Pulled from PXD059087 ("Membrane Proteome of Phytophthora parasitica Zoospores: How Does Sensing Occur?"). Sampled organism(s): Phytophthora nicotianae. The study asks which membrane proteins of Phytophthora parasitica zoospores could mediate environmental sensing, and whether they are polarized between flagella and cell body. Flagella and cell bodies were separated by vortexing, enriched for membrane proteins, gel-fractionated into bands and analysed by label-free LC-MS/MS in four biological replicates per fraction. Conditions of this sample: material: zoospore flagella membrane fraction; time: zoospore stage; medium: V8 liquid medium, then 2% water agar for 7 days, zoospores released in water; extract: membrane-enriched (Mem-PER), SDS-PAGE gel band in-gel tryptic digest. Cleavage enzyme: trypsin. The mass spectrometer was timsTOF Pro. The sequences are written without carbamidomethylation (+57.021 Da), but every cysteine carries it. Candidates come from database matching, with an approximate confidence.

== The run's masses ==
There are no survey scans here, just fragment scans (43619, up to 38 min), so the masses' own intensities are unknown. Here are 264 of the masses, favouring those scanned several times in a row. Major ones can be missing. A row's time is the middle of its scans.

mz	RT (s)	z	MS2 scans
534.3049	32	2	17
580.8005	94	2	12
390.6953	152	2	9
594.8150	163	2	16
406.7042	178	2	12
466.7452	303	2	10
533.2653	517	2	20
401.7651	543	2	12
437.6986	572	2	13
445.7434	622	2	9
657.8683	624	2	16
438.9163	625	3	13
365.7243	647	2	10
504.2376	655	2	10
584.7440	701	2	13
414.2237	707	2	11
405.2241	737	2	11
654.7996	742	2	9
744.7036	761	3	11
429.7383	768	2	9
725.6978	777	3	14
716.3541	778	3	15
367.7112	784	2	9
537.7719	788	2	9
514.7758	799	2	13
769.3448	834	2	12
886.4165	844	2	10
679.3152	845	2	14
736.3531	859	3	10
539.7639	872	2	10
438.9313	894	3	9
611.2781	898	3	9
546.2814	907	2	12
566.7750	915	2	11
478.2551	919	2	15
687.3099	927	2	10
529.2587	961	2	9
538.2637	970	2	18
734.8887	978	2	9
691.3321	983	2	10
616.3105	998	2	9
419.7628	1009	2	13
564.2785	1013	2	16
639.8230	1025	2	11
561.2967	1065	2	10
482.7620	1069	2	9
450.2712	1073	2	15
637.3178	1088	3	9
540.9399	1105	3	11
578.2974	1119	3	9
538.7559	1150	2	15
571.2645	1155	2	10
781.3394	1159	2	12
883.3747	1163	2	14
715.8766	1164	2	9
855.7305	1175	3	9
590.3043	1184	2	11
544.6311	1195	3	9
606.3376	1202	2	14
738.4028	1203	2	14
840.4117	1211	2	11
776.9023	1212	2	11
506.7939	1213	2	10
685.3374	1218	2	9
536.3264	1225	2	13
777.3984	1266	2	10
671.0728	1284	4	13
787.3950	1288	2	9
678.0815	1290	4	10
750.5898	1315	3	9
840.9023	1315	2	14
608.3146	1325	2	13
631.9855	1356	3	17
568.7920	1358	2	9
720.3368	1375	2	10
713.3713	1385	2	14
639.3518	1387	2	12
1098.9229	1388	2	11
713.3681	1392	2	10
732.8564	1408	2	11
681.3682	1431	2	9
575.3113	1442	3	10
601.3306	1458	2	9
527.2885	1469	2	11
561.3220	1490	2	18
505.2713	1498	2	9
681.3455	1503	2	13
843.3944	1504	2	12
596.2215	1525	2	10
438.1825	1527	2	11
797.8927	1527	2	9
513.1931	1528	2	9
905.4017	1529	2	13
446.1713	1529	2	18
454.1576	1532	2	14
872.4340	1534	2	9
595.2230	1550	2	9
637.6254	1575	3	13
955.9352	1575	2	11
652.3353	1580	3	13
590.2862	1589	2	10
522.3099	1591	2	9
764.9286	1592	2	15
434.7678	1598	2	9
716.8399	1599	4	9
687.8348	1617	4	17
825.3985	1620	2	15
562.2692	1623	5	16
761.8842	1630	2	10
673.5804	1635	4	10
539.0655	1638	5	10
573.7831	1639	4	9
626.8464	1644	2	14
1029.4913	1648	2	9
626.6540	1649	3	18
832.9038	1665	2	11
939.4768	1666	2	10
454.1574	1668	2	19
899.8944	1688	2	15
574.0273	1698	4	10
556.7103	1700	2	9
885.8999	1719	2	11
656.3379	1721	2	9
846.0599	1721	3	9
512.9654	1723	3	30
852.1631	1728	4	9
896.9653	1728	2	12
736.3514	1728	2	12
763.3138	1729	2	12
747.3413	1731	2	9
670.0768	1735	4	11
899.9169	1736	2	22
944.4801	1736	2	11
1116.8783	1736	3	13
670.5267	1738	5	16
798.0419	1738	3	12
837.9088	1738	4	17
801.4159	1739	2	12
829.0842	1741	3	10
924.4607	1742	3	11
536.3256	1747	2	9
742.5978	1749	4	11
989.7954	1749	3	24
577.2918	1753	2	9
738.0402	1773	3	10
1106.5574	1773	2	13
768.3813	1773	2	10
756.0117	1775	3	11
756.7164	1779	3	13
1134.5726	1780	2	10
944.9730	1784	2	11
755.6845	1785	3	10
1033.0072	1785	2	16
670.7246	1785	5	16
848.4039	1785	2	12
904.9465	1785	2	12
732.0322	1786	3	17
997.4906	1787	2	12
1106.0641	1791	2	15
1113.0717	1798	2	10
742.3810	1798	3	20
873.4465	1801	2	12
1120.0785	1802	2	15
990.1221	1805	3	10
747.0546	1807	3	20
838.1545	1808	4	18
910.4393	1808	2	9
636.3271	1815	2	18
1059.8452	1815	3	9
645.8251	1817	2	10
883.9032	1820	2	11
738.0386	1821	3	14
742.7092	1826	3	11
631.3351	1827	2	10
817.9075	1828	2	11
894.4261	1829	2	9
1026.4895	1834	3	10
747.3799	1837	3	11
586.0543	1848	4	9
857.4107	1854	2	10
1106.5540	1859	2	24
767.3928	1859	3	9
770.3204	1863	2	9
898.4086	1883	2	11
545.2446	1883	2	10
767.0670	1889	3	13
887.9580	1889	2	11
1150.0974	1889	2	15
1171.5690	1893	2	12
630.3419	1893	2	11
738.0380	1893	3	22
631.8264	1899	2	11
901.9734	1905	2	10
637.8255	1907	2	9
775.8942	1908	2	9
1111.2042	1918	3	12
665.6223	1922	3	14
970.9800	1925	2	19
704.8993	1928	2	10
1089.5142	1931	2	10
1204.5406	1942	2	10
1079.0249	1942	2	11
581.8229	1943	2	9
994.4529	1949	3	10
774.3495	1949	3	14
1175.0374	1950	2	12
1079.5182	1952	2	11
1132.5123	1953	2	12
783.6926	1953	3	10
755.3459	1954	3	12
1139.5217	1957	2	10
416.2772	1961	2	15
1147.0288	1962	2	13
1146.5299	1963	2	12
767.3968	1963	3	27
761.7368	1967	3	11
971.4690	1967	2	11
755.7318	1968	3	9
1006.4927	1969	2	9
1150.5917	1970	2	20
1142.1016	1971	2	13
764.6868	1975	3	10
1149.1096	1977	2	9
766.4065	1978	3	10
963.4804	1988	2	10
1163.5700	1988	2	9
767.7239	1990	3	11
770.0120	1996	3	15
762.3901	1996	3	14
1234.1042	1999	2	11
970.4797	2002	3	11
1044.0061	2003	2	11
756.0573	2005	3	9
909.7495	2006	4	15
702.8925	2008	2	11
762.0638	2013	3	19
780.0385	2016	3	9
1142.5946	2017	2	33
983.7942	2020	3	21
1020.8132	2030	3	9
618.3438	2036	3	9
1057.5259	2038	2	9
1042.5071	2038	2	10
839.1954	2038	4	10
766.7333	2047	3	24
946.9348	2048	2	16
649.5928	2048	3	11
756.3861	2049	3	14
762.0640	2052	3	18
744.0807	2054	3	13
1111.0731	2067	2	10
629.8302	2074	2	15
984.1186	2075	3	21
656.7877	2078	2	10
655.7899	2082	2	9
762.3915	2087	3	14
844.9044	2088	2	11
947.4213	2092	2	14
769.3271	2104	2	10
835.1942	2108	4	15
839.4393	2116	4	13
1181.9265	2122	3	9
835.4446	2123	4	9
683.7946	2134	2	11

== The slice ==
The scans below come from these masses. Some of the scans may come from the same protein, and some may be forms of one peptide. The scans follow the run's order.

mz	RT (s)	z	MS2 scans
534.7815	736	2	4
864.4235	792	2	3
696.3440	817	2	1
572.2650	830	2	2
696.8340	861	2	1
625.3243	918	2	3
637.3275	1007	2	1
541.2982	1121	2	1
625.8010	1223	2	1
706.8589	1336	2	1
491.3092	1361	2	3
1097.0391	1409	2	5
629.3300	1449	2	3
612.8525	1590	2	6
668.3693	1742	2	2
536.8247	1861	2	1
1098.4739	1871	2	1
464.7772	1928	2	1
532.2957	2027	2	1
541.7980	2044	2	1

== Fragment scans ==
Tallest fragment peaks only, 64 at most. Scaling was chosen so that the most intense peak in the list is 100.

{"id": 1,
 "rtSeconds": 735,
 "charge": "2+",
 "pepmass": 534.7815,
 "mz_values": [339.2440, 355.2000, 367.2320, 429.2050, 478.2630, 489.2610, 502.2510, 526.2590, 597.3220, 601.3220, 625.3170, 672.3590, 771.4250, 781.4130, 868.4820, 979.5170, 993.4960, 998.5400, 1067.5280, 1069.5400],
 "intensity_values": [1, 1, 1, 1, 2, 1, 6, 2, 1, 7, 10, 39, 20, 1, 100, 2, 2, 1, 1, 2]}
Rank 1: AEPVAVEEPK
Chance of being right: 0.99
Alternative assignments: none found
Annotated peaks:
y(4): 502.2510
y(5): 601.3220
y(6): 672.3590
y(7): 771.4250
y(8): 868.4820
y(3)-H2O: 355.2000
y(9)-H2O: 979.5170
internal-PVAVEE: 625.3170

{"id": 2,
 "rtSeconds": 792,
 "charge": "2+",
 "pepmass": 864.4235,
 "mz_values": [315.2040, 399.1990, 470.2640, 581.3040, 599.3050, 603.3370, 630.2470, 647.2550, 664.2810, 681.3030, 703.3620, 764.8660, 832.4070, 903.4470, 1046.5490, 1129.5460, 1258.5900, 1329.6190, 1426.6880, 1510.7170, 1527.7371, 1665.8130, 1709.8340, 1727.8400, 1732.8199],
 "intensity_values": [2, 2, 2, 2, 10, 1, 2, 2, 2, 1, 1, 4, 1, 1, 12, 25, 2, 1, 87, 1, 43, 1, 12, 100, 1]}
Rank 1: TVTPAEPEAETSAEPAK
Chance of being right: 0.99
Alternative assignments: none found
Annotated peaks:
y(3): 315.2040
y(7): 703.3620
y(8): 832.4070
y(9): 903.4470
y(11): 1129.5460
y(12): 1258.5900
y(13): 1329.6190
y(14): 1426.6880
y(15): 1527.7371
b(5): 470.2640
b(6): 599.3050
b(15): 1510.7170
b(6)-H2O: 581.3040
prec: 1727.8400

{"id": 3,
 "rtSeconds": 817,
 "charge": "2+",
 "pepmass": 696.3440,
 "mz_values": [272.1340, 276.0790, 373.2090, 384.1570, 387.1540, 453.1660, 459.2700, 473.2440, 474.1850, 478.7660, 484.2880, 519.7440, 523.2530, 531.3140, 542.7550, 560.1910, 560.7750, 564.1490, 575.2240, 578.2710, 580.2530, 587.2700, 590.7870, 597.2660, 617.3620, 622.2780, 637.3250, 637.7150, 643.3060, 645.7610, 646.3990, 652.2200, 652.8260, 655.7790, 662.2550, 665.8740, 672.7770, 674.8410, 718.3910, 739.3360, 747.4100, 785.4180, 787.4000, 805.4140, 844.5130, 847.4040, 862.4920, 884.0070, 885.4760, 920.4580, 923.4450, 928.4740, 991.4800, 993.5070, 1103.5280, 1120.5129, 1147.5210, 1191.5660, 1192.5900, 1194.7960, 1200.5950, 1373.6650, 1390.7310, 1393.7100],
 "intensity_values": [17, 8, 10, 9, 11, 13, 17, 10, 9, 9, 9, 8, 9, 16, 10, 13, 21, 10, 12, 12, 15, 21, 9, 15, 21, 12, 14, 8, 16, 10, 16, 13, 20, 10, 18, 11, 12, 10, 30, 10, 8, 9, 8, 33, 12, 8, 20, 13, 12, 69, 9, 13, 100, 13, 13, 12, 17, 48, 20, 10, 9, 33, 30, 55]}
Rank 1: SLAEADSTSANGLR
Chance of being right: 0.99
Alternative assignments: none found
Annotated peaks:
y(4): 459.2700
y(7): 718.3910
y(8): 805.4140
y(9): 920.4580
y(10): 991.4800
y(11): 1120.5129
y(11)++: 560.7750
y(12): 1191.5660
y(13)++: 652.8260
b(6): 587.2700
y(8)-H2O: 787.4000
internal-AEAD: 387.1540

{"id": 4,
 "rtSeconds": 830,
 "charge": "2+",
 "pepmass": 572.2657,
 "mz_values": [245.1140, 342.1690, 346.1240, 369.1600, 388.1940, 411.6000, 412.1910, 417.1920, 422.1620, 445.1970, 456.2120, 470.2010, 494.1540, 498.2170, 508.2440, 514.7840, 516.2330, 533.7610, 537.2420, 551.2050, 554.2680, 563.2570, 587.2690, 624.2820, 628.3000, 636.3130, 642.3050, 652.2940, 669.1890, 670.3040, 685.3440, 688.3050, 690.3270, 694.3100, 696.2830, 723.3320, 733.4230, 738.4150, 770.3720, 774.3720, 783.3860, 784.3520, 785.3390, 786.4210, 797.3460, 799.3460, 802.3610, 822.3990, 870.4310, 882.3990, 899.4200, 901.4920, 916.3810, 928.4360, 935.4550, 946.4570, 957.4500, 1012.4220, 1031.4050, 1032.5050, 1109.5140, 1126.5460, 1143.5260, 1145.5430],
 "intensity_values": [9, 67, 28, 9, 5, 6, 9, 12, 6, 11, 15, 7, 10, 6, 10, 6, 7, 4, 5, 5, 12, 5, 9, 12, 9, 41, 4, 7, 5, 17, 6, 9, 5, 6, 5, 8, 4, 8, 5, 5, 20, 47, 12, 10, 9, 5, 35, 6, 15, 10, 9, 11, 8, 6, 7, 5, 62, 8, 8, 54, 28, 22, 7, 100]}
Rank 1: TEDVAATNPPE
Chance of being right: 0.99
Alternative assignments: none found
Annotated peaks:
y(2): 245.1140
y(3): 342.1690
y(4): 456.2120
y(6): 628.3000
b(3): 346.1240
b(4): 445.1970
b(5): 516.2330
b(6): 587.2690
b(7): 688.3050
b(8): 802.3610
b(9): 899.4200
b(5)-H2O: 498.2170
b(7)-H2O: 670.3040
b(8)-H2O: 784.3520
b(8)-NH3: 785.3390
b(9)-NH3: 882.3990
a(8): 774.3720
prec-H2O++: 563.2570
prec: 1143.5260

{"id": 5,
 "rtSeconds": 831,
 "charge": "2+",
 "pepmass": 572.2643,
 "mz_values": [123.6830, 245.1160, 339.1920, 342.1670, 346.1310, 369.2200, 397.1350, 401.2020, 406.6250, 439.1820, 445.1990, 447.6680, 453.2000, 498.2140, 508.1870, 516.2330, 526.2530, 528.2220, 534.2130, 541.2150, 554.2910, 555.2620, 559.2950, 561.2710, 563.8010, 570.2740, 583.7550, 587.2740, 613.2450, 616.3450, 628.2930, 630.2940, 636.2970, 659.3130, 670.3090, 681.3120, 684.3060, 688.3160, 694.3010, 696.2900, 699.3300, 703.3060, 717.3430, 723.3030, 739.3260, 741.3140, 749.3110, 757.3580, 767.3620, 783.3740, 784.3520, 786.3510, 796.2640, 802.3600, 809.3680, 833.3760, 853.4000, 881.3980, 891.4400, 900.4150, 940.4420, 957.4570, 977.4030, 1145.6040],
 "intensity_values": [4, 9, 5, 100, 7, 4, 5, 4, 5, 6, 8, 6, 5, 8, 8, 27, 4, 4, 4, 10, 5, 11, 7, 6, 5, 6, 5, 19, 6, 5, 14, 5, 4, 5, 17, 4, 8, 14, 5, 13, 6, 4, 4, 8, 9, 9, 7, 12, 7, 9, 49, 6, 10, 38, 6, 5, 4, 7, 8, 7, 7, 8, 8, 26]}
Same precursor as scan 4 and at about the same time. Shared peaks include that scan's b(4), b(5), b(6), b(7), b(8), y(2), y(3) and y(6).
Rank 1: TEDVAATNPPE
Chance of being right: 0.99
Alternative assignments: none found
Annotated peaks:
y(2): 245.1160
y(3): 342.1670
y(6): 628.2930
y(7): 699.3300
b(3): 346.1310
b(4): 445.1990
b(5): 516.2330
b(6): 587.2740
b(7): 688.3160
b(8): 802.3600
y(4)-NH3: 439.1820
y(7)-H2O: 681.3120
b(5)-H2O: 498.2140
b(7)-H2O: 670.3090
b(8)-H2O: 784.3520
b(9)-H2O: 881.3980

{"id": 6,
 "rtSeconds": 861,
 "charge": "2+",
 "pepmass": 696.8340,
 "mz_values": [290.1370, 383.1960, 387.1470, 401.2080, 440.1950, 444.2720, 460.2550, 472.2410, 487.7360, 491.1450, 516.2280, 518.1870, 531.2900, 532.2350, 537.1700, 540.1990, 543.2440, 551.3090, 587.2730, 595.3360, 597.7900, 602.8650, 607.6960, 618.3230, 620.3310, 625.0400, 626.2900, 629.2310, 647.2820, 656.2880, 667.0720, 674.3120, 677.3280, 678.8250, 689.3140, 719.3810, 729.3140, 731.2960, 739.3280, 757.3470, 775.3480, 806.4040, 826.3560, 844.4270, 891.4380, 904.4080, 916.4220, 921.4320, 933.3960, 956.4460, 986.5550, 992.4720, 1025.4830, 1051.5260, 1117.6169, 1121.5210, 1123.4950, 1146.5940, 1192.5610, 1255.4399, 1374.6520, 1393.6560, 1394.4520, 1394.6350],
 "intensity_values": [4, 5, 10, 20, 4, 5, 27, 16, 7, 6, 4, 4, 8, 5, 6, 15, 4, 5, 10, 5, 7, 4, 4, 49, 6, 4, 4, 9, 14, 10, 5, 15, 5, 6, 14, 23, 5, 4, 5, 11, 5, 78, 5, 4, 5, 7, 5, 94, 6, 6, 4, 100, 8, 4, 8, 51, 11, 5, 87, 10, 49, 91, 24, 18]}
Against scan 3, this peptide measures about 0.98 Da heavier. Shared peaks include scan 3's b(6). Moved by the same mass: that scan's y(4) to 460.2550, y(7) to 719.3810, y(8) to 806.4040, y(9) to 921.4320, y(10) to 992.4720.
Rank 1: SLAEADSTSAN[Deamidated]GLR
Chance of being right: 0.90
Alternative assignments: none found
Annotated peaks:
y(4): 460.2550
y(5): 531.2900
y(6): 618.3230
y(7): 719.3810
y(8): 806.4040
y(9): 921.4320
y(10): 992.4720
y(11): 1121.5210
y(12): 1192.5610
b(4): 401.2080
b(5): 472.2410
b(6): 587.2730
b(7): 674.3120
b(8): 775.3480
y(9)-NH3: 904.4080
y(10)-H2O++: 487.7360
b(4)-H2O: 383.1960
b(7)-H2O: 656.2880
b(8)-H2O: 757.3470

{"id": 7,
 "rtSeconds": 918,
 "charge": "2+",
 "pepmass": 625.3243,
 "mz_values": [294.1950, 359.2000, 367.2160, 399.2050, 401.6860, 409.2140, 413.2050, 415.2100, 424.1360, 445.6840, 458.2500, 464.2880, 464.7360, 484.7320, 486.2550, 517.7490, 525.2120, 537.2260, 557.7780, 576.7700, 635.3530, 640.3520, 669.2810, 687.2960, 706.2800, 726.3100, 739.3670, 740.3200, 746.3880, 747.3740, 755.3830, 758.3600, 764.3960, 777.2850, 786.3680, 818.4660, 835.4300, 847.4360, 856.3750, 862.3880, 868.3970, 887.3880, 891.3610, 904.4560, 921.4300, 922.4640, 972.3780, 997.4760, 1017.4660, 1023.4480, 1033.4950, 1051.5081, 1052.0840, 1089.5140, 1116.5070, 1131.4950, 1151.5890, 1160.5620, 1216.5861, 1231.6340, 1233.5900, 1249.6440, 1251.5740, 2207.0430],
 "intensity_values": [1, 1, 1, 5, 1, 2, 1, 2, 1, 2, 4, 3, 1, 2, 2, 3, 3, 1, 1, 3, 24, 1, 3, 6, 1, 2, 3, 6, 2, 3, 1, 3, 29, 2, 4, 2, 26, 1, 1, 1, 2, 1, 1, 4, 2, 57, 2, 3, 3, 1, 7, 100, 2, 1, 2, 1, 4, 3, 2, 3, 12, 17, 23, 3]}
Rank 1: VVESAEGNVAFK
Chance of being right: 0.99
Alternative assignments: none found
Annotated peaks:
y(4): 464.2880
y(6): 635.3530
y(7): 764.3960
y(8): 835.4300
y(9): 922.4640
y(10): 1051.5081
b(5): 486.2550
b(8): 786.3680
y(7)-H2O: 746.3880
y(7)-NH3: 747.3740
y(8)-H2O++: 409.2140
y(9)-H2O: 904.4560
y(10)-H2O: 1033.4950
y(10)-NH3++: 517.7490
prec: 1249.6440

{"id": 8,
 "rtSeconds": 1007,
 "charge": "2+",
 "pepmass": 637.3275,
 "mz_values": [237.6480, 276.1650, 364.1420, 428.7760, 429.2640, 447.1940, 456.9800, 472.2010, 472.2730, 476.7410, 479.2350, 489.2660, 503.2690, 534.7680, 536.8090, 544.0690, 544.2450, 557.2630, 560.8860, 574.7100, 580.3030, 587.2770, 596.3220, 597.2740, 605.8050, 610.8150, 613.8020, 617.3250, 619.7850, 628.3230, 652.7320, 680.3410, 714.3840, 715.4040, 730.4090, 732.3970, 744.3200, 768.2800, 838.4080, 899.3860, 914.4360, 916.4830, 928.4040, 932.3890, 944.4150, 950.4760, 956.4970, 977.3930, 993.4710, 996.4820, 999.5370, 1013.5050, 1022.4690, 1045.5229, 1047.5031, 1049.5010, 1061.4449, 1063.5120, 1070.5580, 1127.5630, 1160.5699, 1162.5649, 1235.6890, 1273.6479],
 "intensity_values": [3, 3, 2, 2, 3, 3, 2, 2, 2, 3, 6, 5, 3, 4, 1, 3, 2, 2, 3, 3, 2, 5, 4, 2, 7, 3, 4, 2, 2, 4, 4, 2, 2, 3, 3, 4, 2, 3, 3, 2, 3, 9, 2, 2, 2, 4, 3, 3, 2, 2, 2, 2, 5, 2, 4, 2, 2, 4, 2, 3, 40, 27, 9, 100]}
Rank 1: IPM[Oxidation]DAIGAEVNK
Chance of being right: 0.99
Alternative assignments: none found
Annotated peaks:
y(4): 489.2660
y(6): 617.3250
y(7): 730.4090
y(9): 916.4830
y(10): 1063.5120
y(11): 1160.5699
b(5): 544.2450
b(9): 914.4360
b(10): 1013.5050
prec-H2O++: 628.3230
prec: 1273.6479
internal-M[Oxidation]DAI: 447.1940

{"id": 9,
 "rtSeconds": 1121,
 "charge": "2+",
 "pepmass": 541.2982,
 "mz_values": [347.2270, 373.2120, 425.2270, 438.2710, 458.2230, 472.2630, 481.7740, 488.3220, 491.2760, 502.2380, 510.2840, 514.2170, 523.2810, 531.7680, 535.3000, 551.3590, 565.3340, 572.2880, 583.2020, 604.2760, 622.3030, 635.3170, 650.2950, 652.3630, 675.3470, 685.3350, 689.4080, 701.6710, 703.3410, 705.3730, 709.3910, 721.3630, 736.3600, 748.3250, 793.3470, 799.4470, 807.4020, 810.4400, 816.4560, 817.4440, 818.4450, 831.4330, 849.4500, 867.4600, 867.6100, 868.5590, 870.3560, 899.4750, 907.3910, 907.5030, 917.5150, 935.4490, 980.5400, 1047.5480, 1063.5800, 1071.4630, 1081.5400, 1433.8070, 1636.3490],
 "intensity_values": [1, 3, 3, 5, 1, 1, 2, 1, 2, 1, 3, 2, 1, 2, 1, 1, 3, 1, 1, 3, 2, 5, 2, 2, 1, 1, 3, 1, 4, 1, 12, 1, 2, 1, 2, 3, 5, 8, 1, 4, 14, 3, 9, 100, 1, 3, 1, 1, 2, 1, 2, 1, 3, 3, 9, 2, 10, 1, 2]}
Rank 1: TLGTGSFATVK
Chance of being right: 0.99
Alternative assignments: none found
Annotated peaks:
y(3): 347.2270
y(5): 565.3340
y(6): 652.3630
y(7): 709.3910
y(8): 810.4400
y(9): 867.4600
y(10): 980.5400
b(4): 373.2120
y(9)-H2O: 849.4500
y(9)-H2O++: 425.2270
y(10)-H2O++: 481.7740
Further peaks fit a co-eluting peptide: REDTFGSNYIPPPK/3 at m/z 540.94, with y(4) 438.2710, y(5) 551.3590, b(7) 793.3470, b(8) 907.3910

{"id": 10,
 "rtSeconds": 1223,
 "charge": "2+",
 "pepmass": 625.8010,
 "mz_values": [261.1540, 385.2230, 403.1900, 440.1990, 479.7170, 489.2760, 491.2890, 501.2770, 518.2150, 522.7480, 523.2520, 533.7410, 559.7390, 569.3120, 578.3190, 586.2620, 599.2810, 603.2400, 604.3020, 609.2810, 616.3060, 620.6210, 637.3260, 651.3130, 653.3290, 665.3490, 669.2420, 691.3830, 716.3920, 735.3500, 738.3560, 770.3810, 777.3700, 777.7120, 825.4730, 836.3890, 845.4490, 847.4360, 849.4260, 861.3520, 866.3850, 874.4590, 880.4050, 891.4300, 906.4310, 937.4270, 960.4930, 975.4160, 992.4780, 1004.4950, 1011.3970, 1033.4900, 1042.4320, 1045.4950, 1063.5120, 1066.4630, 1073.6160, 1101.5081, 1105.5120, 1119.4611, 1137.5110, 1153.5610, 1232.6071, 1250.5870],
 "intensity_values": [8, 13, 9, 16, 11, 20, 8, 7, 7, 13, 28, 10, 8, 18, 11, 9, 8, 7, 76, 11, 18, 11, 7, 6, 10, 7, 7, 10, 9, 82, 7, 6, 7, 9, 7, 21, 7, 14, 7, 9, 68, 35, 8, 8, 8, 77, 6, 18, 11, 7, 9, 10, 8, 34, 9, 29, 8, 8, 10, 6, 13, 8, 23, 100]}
Rank 1: LAEAMMDSNIR
Chance of being right: 0.99
Alternative assignments: none found
Annotated peaks:
y(4): 489.2760
y(5): 604.3020
y(6): 735.3500
y(7): 866.3850
y(8): 937.4270
y(9): 1066.4630
y(9)++: 533.7410
y(10): 1137.5110
y(3)-NH3: 385.2230
prec: 1250.5870

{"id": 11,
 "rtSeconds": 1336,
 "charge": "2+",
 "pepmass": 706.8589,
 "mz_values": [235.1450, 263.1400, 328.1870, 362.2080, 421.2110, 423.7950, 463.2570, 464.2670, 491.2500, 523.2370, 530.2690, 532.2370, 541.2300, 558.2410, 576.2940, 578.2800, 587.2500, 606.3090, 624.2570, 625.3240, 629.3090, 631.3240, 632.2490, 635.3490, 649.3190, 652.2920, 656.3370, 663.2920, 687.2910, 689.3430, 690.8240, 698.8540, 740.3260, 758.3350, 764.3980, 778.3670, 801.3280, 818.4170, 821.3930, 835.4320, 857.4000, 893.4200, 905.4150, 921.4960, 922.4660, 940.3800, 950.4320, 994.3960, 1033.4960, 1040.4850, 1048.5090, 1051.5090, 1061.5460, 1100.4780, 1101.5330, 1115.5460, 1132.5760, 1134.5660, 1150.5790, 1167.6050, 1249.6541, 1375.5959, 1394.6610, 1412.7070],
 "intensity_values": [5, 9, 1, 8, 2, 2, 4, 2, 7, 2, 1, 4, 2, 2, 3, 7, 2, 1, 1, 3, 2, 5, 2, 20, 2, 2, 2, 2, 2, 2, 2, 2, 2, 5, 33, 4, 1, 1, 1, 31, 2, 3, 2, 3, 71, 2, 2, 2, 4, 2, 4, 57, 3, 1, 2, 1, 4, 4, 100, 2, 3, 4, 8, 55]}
Against scan 7, the neutral mass is about 163.07 Da heavier. Recurring here: that scan's y(6), y(7), y(8), y(9) and y(10). Shifted by that mass: scan 7's b(5) to 649.3190 (b(6) here).
Rank 1: YVVESAEGNVAFK
Chance of being right: 0.99
Alternative assignments: none found
Annotated peaks:
y(6): 635.3490
y(7): 764.3980
y(8): 835.4320
y(9): 922.4660
y(10): 1051.5090
y(11): 1150.5790
y(12): 1249.6541
y(12)++: 625.3240
b(2): 263.1400
b(3): 362.2080
b(4): 491.2500
b(5): 578.2800
b(6): 649.3190
b(7): 778.3670
b(10): 1048.5090
y(8)-NH3: 818.4170
y(10)-H2O: 1033.4960
y(11)-H2O: 1132.5760
b(11)-H2O: 1101.5330
a(2): 235.1450
a(4): 463.2570
prec: 1412.7070
internal-VVE: 328.1870

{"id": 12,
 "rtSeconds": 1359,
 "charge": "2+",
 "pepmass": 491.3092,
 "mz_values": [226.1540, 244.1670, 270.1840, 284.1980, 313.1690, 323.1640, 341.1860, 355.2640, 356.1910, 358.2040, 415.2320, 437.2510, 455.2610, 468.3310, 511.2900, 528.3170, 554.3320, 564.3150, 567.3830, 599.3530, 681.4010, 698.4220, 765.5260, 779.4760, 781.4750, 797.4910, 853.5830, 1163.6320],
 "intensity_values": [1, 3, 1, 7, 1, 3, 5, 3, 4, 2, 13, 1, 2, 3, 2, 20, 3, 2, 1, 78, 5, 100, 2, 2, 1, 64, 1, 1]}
Rank 1: ALVVALGNPK
Chance of being right: 0.99
Alternative assignments: none found
Annotated peaks:
y(2): 244.1670
y(4): 415.2320
y(5): 528.3170
y(6): 599.3530
y(7): 698.4220
y(8): 797.4910
b(3): 284.1980
b(6): 567.3830
y(2)-H2O: 226.1540
y(3)-NH3: 341.1860
y(5)-NH3: 511.2900
y(7)-NH3: 681.4010
internal-VVA: 270.1840

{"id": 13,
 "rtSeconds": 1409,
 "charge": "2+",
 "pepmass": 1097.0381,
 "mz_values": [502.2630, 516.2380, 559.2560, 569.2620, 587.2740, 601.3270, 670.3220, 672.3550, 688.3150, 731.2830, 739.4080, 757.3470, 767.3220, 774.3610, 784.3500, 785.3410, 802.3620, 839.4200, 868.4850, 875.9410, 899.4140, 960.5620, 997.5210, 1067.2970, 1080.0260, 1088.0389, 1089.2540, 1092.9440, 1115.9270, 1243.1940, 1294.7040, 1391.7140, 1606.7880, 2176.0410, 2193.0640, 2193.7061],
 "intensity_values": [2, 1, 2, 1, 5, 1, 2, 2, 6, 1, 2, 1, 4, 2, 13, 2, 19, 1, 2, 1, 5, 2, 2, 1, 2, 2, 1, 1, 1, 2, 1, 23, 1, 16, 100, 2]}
Compared with scan 4, the neutral mass is about 1049.54 Da heavier. Recurring here: that scan's b(5), b(6), b(7), b(8) and b(9). Moved by the same mass: scan 4's y(3) to 1391.7140 (y(13) here).
Rank 1: TEDVAATNPPEAEPVAVEEPK
Chance of being right: 0.90
Alternative assignments: none found
Annotated peaks:
y(5): 601.3270
y(6): 672.3550
y(8): 868.4850
y(9): 997.5210
y(13): 1391.7140
y(15): 1606.7880
y(16)++: 839.4200
b(5): 516.2380
b(6): 587.2740
b(7): 688.3150
b(8): 802.3620
b(9): 899.4140
b(6)-H2O: 569.2620
b(8)-H2O: 784.3500
b(8)-NH3: 785.3410
a(8): 774.3610
prec-H2O++: 1088.0389
prec: 2193.0640

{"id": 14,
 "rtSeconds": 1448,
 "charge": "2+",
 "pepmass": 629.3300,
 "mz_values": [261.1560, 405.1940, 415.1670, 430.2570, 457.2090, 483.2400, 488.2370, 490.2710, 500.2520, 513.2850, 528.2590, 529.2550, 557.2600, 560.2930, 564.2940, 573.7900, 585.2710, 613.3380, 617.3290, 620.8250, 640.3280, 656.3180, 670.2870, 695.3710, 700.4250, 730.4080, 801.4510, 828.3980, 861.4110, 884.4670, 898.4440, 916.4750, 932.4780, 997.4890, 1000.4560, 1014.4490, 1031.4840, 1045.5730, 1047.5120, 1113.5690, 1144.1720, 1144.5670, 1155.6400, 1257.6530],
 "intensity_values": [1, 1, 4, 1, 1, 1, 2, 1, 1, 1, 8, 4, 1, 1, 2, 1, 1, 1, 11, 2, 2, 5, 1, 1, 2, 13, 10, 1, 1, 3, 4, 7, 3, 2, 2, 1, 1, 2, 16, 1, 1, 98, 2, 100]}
Relative to scan 8, this peptide measures about 15.99 Da lighter. The peaks in common include scan 8's y(6), y(7) and y(9). Moved by the same mass: scan 8's b(5) to 528.2590, b(9) to 898.4440, b(10) to 997.4890, y(10) to 1047.5120, y(11) to 1144.5670.
Rank 1: IPMDAIGAEVNK
Chance of being right: 0.99
Alternative assignments: none found
Annotated peaks:
y(2): 261.1560
y(5): 560.2930
y(6): 617.3290
y(7): 730.4080
y(8): 801.4510
y(9): 916.4750
y(10): 1047.5120
y(11): 1144.5670
b(4): 457.2090
b(5): 528.2590
b(9): 898.4440
b(10): 997.4890
a(5): 500.2520
prec-NH3++: 620.8250
prec: 1257.6530
internal-PMDA: 415.1670
internal-PMDAIG: 585.2710

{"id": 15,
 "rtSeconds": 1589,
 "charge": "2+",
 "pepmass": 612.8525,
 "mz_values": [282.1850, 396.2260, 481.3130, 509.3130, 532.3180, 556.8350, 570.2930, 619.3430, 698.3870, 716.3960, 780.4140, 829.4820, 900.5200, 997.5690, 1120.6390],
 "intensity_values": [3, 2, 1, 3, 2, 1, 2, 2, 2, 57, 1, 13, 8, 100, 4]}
Rank 1: NLPALPSSGLGAK
Chance of being right: 0.99
Alternative assignments: none found
Annotated peaks:
y(7): 619.3430
y(8): 716.3960
y(9): 829.4820
y(10): 900.5200
y(11): 997.5690
b(4): 396.2260
b(5): 509.3130
y(8)-H2O: 698.3870
a(5): 481.3130
internal-LPA: 282.1850

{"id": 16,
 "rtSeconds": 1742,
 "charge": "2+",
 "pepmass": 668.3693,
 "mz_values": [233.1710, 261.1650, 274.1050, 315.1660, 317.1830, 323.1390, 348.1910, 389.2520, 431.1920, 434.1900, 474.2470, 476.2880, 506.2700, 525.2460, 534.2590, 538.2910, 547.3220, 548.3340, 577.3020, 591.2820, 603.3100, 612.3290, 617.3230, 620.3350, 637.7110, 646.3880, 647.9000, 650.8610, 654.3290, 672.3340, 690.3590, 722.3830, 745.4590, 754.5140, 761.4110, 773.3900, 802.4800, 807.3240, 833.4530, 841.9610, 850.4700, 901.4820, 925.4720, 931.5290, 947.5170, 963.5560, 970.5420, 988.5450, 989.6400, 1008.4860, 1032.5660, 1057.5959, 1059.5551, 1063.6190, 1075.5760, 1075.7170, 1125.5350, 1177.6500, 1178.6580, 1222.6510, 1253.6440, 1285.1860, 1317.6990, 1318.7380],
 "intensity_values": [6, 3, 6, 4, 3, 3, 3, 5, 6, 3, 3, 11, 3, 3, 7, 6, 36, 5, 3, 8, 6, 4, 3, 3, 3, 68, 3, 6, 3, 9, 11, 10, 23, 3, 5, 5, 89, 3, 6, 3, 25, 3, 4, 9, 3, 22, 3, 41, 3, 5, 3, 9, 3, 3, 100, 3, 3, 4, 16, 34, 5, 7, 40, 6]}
Rank 1: LFSGEGVVASTLR
Chance of being right: 0.99
Alternative assignments: none found
Annotated peaks:
y(3): 389.2520
y(4): 476.2880
y(5): 547.3220
y(6): 646.3880
y(7): 745.4590
y(8): 802.4800
y(9): 931.5290
y(10): 988.5450
y(11): 1075.5760
y(11)++: 538.2910
y(12): 1222.6510
b(3): 348.1910
b(5): 534.2590
b(6): 591.2820
b(7): 690.3590
y(10)-H2O: 970.5420
y(12)-NH3++: 603.3100
b(7)-H2O: 672.3340
internal-SGE: 274.1050

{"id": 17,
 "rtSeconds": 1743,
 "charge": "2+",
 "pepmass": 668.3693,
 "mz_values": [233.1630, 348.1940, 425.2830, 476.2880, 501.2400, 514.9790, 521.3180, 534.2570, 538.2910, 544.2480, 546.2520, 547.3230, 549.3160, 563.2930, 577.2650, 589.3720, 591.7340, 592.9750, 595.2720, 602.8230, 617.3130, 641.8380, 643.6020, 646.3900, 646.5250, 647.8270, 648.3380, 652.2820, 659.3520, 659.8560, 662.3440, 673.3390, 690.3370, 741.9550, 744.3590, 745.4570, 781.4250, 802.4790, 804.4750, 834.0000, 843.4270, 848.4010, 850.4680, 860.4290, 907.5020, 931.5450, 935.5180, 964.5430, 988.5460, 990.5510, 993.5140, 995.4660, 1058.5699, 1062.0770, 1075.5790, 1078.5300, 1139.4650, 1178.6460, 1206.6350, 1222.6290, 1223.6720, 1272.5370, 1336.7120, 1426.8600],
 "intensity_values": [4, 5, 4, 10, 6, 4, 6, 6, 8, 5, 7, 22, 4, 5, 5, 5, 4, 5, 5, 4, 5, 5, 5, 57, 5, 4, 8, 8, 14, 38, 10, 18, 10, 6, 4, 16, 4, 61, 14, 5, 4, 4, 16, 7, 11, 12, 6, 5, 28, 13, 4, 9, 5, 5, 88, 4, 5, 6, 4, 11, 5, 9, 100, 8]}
Same precursor as scan 16 and at about the same time. Shared peaks include that scan's y(4), y(5), y(6), y(7), y(8), y(10), y(11) and y(11)++.
Rank 1: LFSGEGVVASTLR
Chance of being right: 0.99
Alternative assignments: none found
Annotated peaks:
y(4): 476.2880
y(5): 547.3230
y(6): 646.3900
y(7): 745.4570
y(8): 802.4790
y(10): 988.5460
y(11): 1075.5790
y(11)++: 538.2910
b(3): 348.1940
b(5): 534.2570
y(12)-H2O++: 602.8230
a(2): 233.1630
prec-NH3++: 659.8560

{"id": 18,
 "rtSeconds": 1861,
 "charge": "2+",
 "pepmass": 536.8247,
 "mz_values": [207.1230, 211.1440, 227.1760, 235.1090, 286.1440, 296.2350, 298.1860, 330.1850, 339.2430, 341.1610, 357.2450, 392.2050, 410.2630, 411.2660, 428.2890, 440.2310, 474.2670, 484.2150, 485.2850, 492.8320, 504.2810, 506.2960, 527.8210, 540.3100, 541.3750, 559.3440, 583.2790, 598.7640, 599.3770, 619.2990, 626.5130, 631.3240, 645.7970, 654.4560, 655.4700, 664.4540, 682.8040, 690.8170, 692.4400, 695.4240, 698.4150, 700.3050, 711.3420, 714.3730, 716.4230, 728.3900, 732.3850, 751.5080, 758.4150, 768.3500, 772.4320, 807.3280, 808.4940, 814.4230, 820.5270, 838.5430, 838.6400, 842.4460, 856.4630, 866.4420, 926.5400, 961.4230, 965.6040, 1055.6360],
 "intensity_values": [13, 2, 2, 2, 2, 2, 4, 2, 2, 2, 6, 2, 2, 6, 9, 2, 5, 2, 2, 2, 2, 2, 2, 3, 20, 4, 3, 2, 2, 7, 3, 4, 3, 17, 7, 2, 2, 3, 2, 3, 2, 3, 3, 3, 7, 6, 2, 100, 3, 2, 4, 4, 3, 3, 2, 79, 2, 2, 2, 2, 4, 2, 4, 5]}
Rank 1: SFSPLIAPIK
Chance of being right: 0.99
Alternative assignments: none found
Annotated peaks:
y(4): 428.2890
y(5): 541.3750
y(6): 654.4560
y(7): 751.5080
y(8): 838.5430
b(2): 235.1090
b(9): 926.5400
y(3)-H2O: 339.2430
y(4)-NH3: 411.2660
y(8)-H2O: 820.5270
prec-H2O++: 527.8210
internal-PL: 211.1440
internal-LI: 227.1760

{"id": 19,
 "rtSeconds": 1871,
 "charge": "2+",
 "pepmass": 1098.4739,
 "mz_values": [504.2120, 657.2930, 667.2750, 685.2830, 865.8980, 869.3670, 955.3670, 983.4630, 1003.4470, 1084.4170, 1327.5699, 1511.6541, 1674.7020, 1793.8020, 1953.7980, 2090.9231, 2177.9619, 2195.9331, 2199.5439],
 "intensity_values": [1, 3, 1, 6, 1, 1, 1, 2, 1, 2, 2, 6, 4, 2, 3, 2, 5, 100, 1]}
Rank 1: SGVYDYPSPYWDCVSDSAK
Chance of being right: 0.60
Alternative assignments: none found
Annotated peaks:
y(11): 1327.5699
y(13): 1511.6541
y(14): 1674.7020
b(6): 685.2830
b(8): 869.3670
b(5)-H2O: 504.2120
b(6)-H2O: 667.2750
a(6): 657.2930
prec: 2195.9331

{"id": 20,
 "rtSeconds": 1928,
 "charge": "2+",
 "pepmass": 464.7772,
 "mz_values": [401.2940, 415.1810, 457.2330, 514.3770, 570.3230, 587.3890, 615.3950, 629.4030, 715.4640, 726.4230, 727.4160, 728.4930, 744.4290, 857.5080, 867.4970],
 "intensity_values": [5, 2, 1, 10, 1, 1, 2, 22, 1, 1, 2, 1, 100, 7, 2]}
Rank 1: ALDDLLLR
Chance of being right: 0.99
Alternative assignments: none found
Annotated peaks:
y(3): 401.2940
y(4): 514.3770
y(5): 629.4030
y(6): 744.4290
y(7): 857.5080
b(4): 415.1810
y(6)-H2O: 726.4230
y(6)-NH3: 727.4160
internal-LDDL: 457.2330

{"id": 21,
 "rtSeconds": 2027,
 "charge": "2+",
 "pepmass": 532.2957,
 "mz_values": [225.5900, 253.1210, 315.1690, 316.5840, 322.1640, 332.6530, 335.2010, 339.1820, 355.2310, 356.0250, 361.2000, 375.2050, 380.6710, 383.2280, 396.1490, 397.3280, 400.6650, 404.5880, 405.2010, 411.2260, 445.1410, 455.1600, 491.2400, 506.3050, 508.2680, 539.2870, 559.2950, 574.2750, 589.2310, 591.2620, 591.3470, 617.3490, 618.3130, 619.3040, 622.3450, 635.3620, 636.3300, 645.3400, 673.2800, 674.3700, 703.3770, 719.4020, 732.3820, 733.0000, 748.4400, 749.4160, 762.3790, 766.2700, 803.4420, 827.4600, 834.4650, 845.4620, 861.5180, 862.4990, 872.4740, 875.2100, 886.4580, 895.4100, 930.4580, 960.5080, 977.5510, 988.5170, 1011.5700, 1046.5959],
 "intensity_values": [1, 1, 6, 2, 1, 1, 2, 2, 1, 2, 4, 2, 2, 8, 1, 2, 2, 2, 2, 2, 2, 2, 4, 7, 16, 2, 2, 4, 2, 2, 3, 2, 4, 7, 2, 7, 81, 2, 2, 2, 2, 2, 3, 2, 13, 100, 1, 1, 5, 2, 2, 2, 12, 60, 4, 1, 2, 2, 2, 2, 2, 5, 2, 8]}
Rank 1: SNLLQFWR
Chance of being right: 0.90
Alternative assignments: none found
Annotated peaks:
y(2): 361.2000
y(3): 508.2680
y(4): 636.3300
y(5): 749.4160
y(5)++: 375.2050
y(6): 862.4990
b(3): 315.1690
b(6): 703.3770
y(3)-NH3: 491.2400
y(4)-NH3: 619.3040
y(5)-NH3: 732.3820
y(6)-NH3: 845.4620
b(4)-NH3: 411.2260
b(5)-NH3: 539.2870

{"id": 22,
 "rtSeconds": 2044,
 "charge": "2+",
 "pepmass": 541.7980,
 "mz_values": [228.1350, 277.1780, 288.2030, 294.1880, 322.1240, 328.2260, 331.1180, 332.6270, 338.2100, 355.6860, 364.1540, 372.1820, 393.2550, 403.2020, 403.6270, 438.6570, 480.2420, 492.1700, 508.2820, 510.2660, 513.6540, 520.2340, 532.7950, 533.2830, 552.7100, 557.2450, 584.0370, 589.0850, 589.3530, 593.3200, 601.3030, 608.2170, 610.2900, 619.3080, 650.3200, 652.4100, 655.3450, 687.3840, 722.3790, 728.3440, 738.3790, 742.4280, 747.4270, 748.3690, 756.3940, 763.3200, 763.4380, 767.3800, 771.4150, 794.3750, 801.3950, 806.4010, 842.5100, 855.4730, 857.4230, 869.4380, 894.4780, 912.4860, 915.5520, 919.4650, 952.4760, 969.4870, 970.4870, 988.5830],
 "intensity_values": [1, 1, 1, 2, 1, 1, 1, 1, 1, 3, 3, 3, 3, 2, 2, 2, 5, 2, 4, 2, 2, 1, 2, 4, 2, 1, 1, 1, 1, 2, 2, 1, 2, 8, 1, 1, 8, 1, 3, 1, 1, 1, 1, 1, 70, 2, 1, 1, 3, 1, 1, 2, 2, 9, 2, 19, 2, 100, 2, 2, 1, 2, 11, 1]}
Rank 1: GIGVTFDVFK
Chance of being right: 0.99
Alternative assignments: none found
Annotated peaks:
y(3): 393.2550
y(4): 508.2820
y(5): 655.3450
y(6): 756.3940
y(7): 855.4730
y(8): 912.4860
b(3): 228.1350
y(6)-H2O: 738.3790
y(8)-H2O: 894.4780
b(8)-H2O: 771.4150
prec-H2O++: 532.7950
prec-NH3++: 533.2830
internal-TFD: 364.1540

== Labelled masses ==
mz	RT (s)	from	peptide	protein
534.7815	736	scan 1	AEPVAVEEPK	PX domain-containing protein (W2M056)
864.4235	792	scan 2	TVTPAEPEAETSAEPAK	PX domain-containing protein (W2M056)
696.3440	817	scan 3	SLAEADSTSANGLR	Flagella associated protein (W2KEQ9)
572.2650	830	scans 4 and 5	TEDVAATNPPE	PX domain-containing protein (W2M056)
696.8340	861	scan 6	SLAEADSTSAN[Deamidated]GLR	Flagella associated protein (W2KEQ9)
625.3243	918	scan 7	VVESAEGNVAFK	PX domain-containing protein (W2M056)
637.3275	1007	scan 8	IPM[Oxidation]DAIGAEVNK	glycine--tRNA ligase (W2LYJ4)
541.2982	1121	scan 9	TLGTGSFATVK	CAMK/CAMK1 protein kinase (W2J829)
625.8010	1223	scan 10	LAEAMMDSNIR	Nitroreductase domain-containing protein (W2KKL2)
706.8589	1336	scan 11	YVVESAEGNVAFK	PX domain-containing protein (W2M056)
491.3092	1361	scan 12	ALVVALGNPK	PX domain-containing protein (W2M056)
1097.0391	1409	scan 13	TEDVAATNPPEAEPVAVEEPK	PX domain-containing protein (W2M056)
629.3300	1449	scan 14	IPMDAIGAEVNK	glycine--tRNA ligase (W2LYJ4)
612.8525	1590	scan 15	NLPALPSSGLGAK	PX domain-containing protein (W2M056)
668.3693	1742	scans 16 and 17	LFSGEGVVASTLR	Nitroreductase domain-containing protein (W2KKL2)
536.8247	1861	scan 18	SFSPLIAPIK	glycine--tRNA ligase (W2LYJ4)
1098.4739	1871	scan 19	SGVYDYPSPYWDCVSDSAK (uncertain)	CAMK/CAMK1 protein kinase (W2J829), if the peptide is right
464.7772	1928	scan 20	ALDDLLLR	glycine--tRNA ligase (W2LYJ4)
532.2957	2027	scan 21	SNLLQFWR	glycine--tRNA ligase (W2LYJ4)
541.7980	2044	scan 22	GIGVTFDVFK	Flagella associated protein (W2KEQ9)

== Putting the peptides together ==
- Scans 1, 2, 4, 5, 7, 11, 12, 13 and 15: 8 peptides of PX domain-containing protein (L917_00637, W2M056). These scans cover residues 70-90, 105-121, 139-151 and 159-181 of its 222 residues.
- Scans 3, 6 and 22: 2 peptides of Flagella associated protein (L917_16368, W2KEQ9). These scans cover residues 176-185 and 453-466 of its 541 residues.
- Scans 8, 14, 18, 20 and 21: 4 peptides of glycine--tRNA ligase (AM587_10014670, W2LYJ4). These scans cover residues 71-78, 107-114, 559-568 and 648-659 of its 681 residues.
- Scans 10, 16 and 17: 2 peptides of Nitroreductase domain-containing protein (L917_15410, W2KKL2). These scans cover residues 98-108 and 155-167 of its 279 residues.